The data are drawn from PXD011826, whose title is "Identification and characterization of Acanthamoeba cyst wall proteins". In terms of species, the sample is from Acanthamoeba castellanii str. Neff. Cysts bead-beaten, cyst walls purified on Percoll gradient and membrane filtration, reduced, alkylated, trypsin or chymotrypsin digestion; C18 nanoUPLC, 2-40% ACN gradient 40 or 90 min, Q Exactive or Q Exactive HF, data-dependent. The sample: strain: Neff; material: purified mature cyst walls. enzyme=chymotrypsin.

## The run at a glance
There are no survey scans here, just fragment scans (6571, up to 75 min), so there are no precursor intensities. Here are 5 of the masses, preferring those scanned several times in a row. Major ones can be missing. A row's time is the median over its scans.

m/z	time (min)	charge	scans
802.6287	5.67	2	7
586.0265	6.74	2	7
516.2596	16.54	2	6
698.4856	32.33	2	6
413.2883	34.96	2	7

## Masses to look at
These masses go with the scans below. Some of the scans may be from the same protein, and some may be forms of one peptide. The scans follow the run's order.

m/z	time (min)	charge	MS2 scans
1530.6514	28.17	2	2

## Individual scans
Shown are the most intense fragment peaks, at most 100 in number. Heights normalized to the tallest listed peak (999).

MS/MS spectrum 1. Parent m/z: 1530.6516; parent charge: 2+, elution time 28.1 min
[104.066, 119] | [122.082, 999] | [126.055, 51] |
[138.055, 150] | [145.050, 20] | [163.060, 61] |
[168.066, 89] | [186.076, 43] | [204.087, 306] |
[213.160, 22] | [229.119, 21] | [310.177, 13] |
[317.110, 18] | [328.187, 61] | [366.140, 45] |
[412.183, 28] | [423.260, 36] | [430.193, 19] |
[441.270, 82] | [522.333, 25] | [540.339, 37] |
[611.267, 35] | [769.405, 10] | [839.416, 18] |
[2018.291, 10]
Identified fragments: nothing assigned
Proposed sequence: none found

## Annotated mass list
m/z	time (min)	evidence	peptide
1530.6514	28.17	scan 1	unknown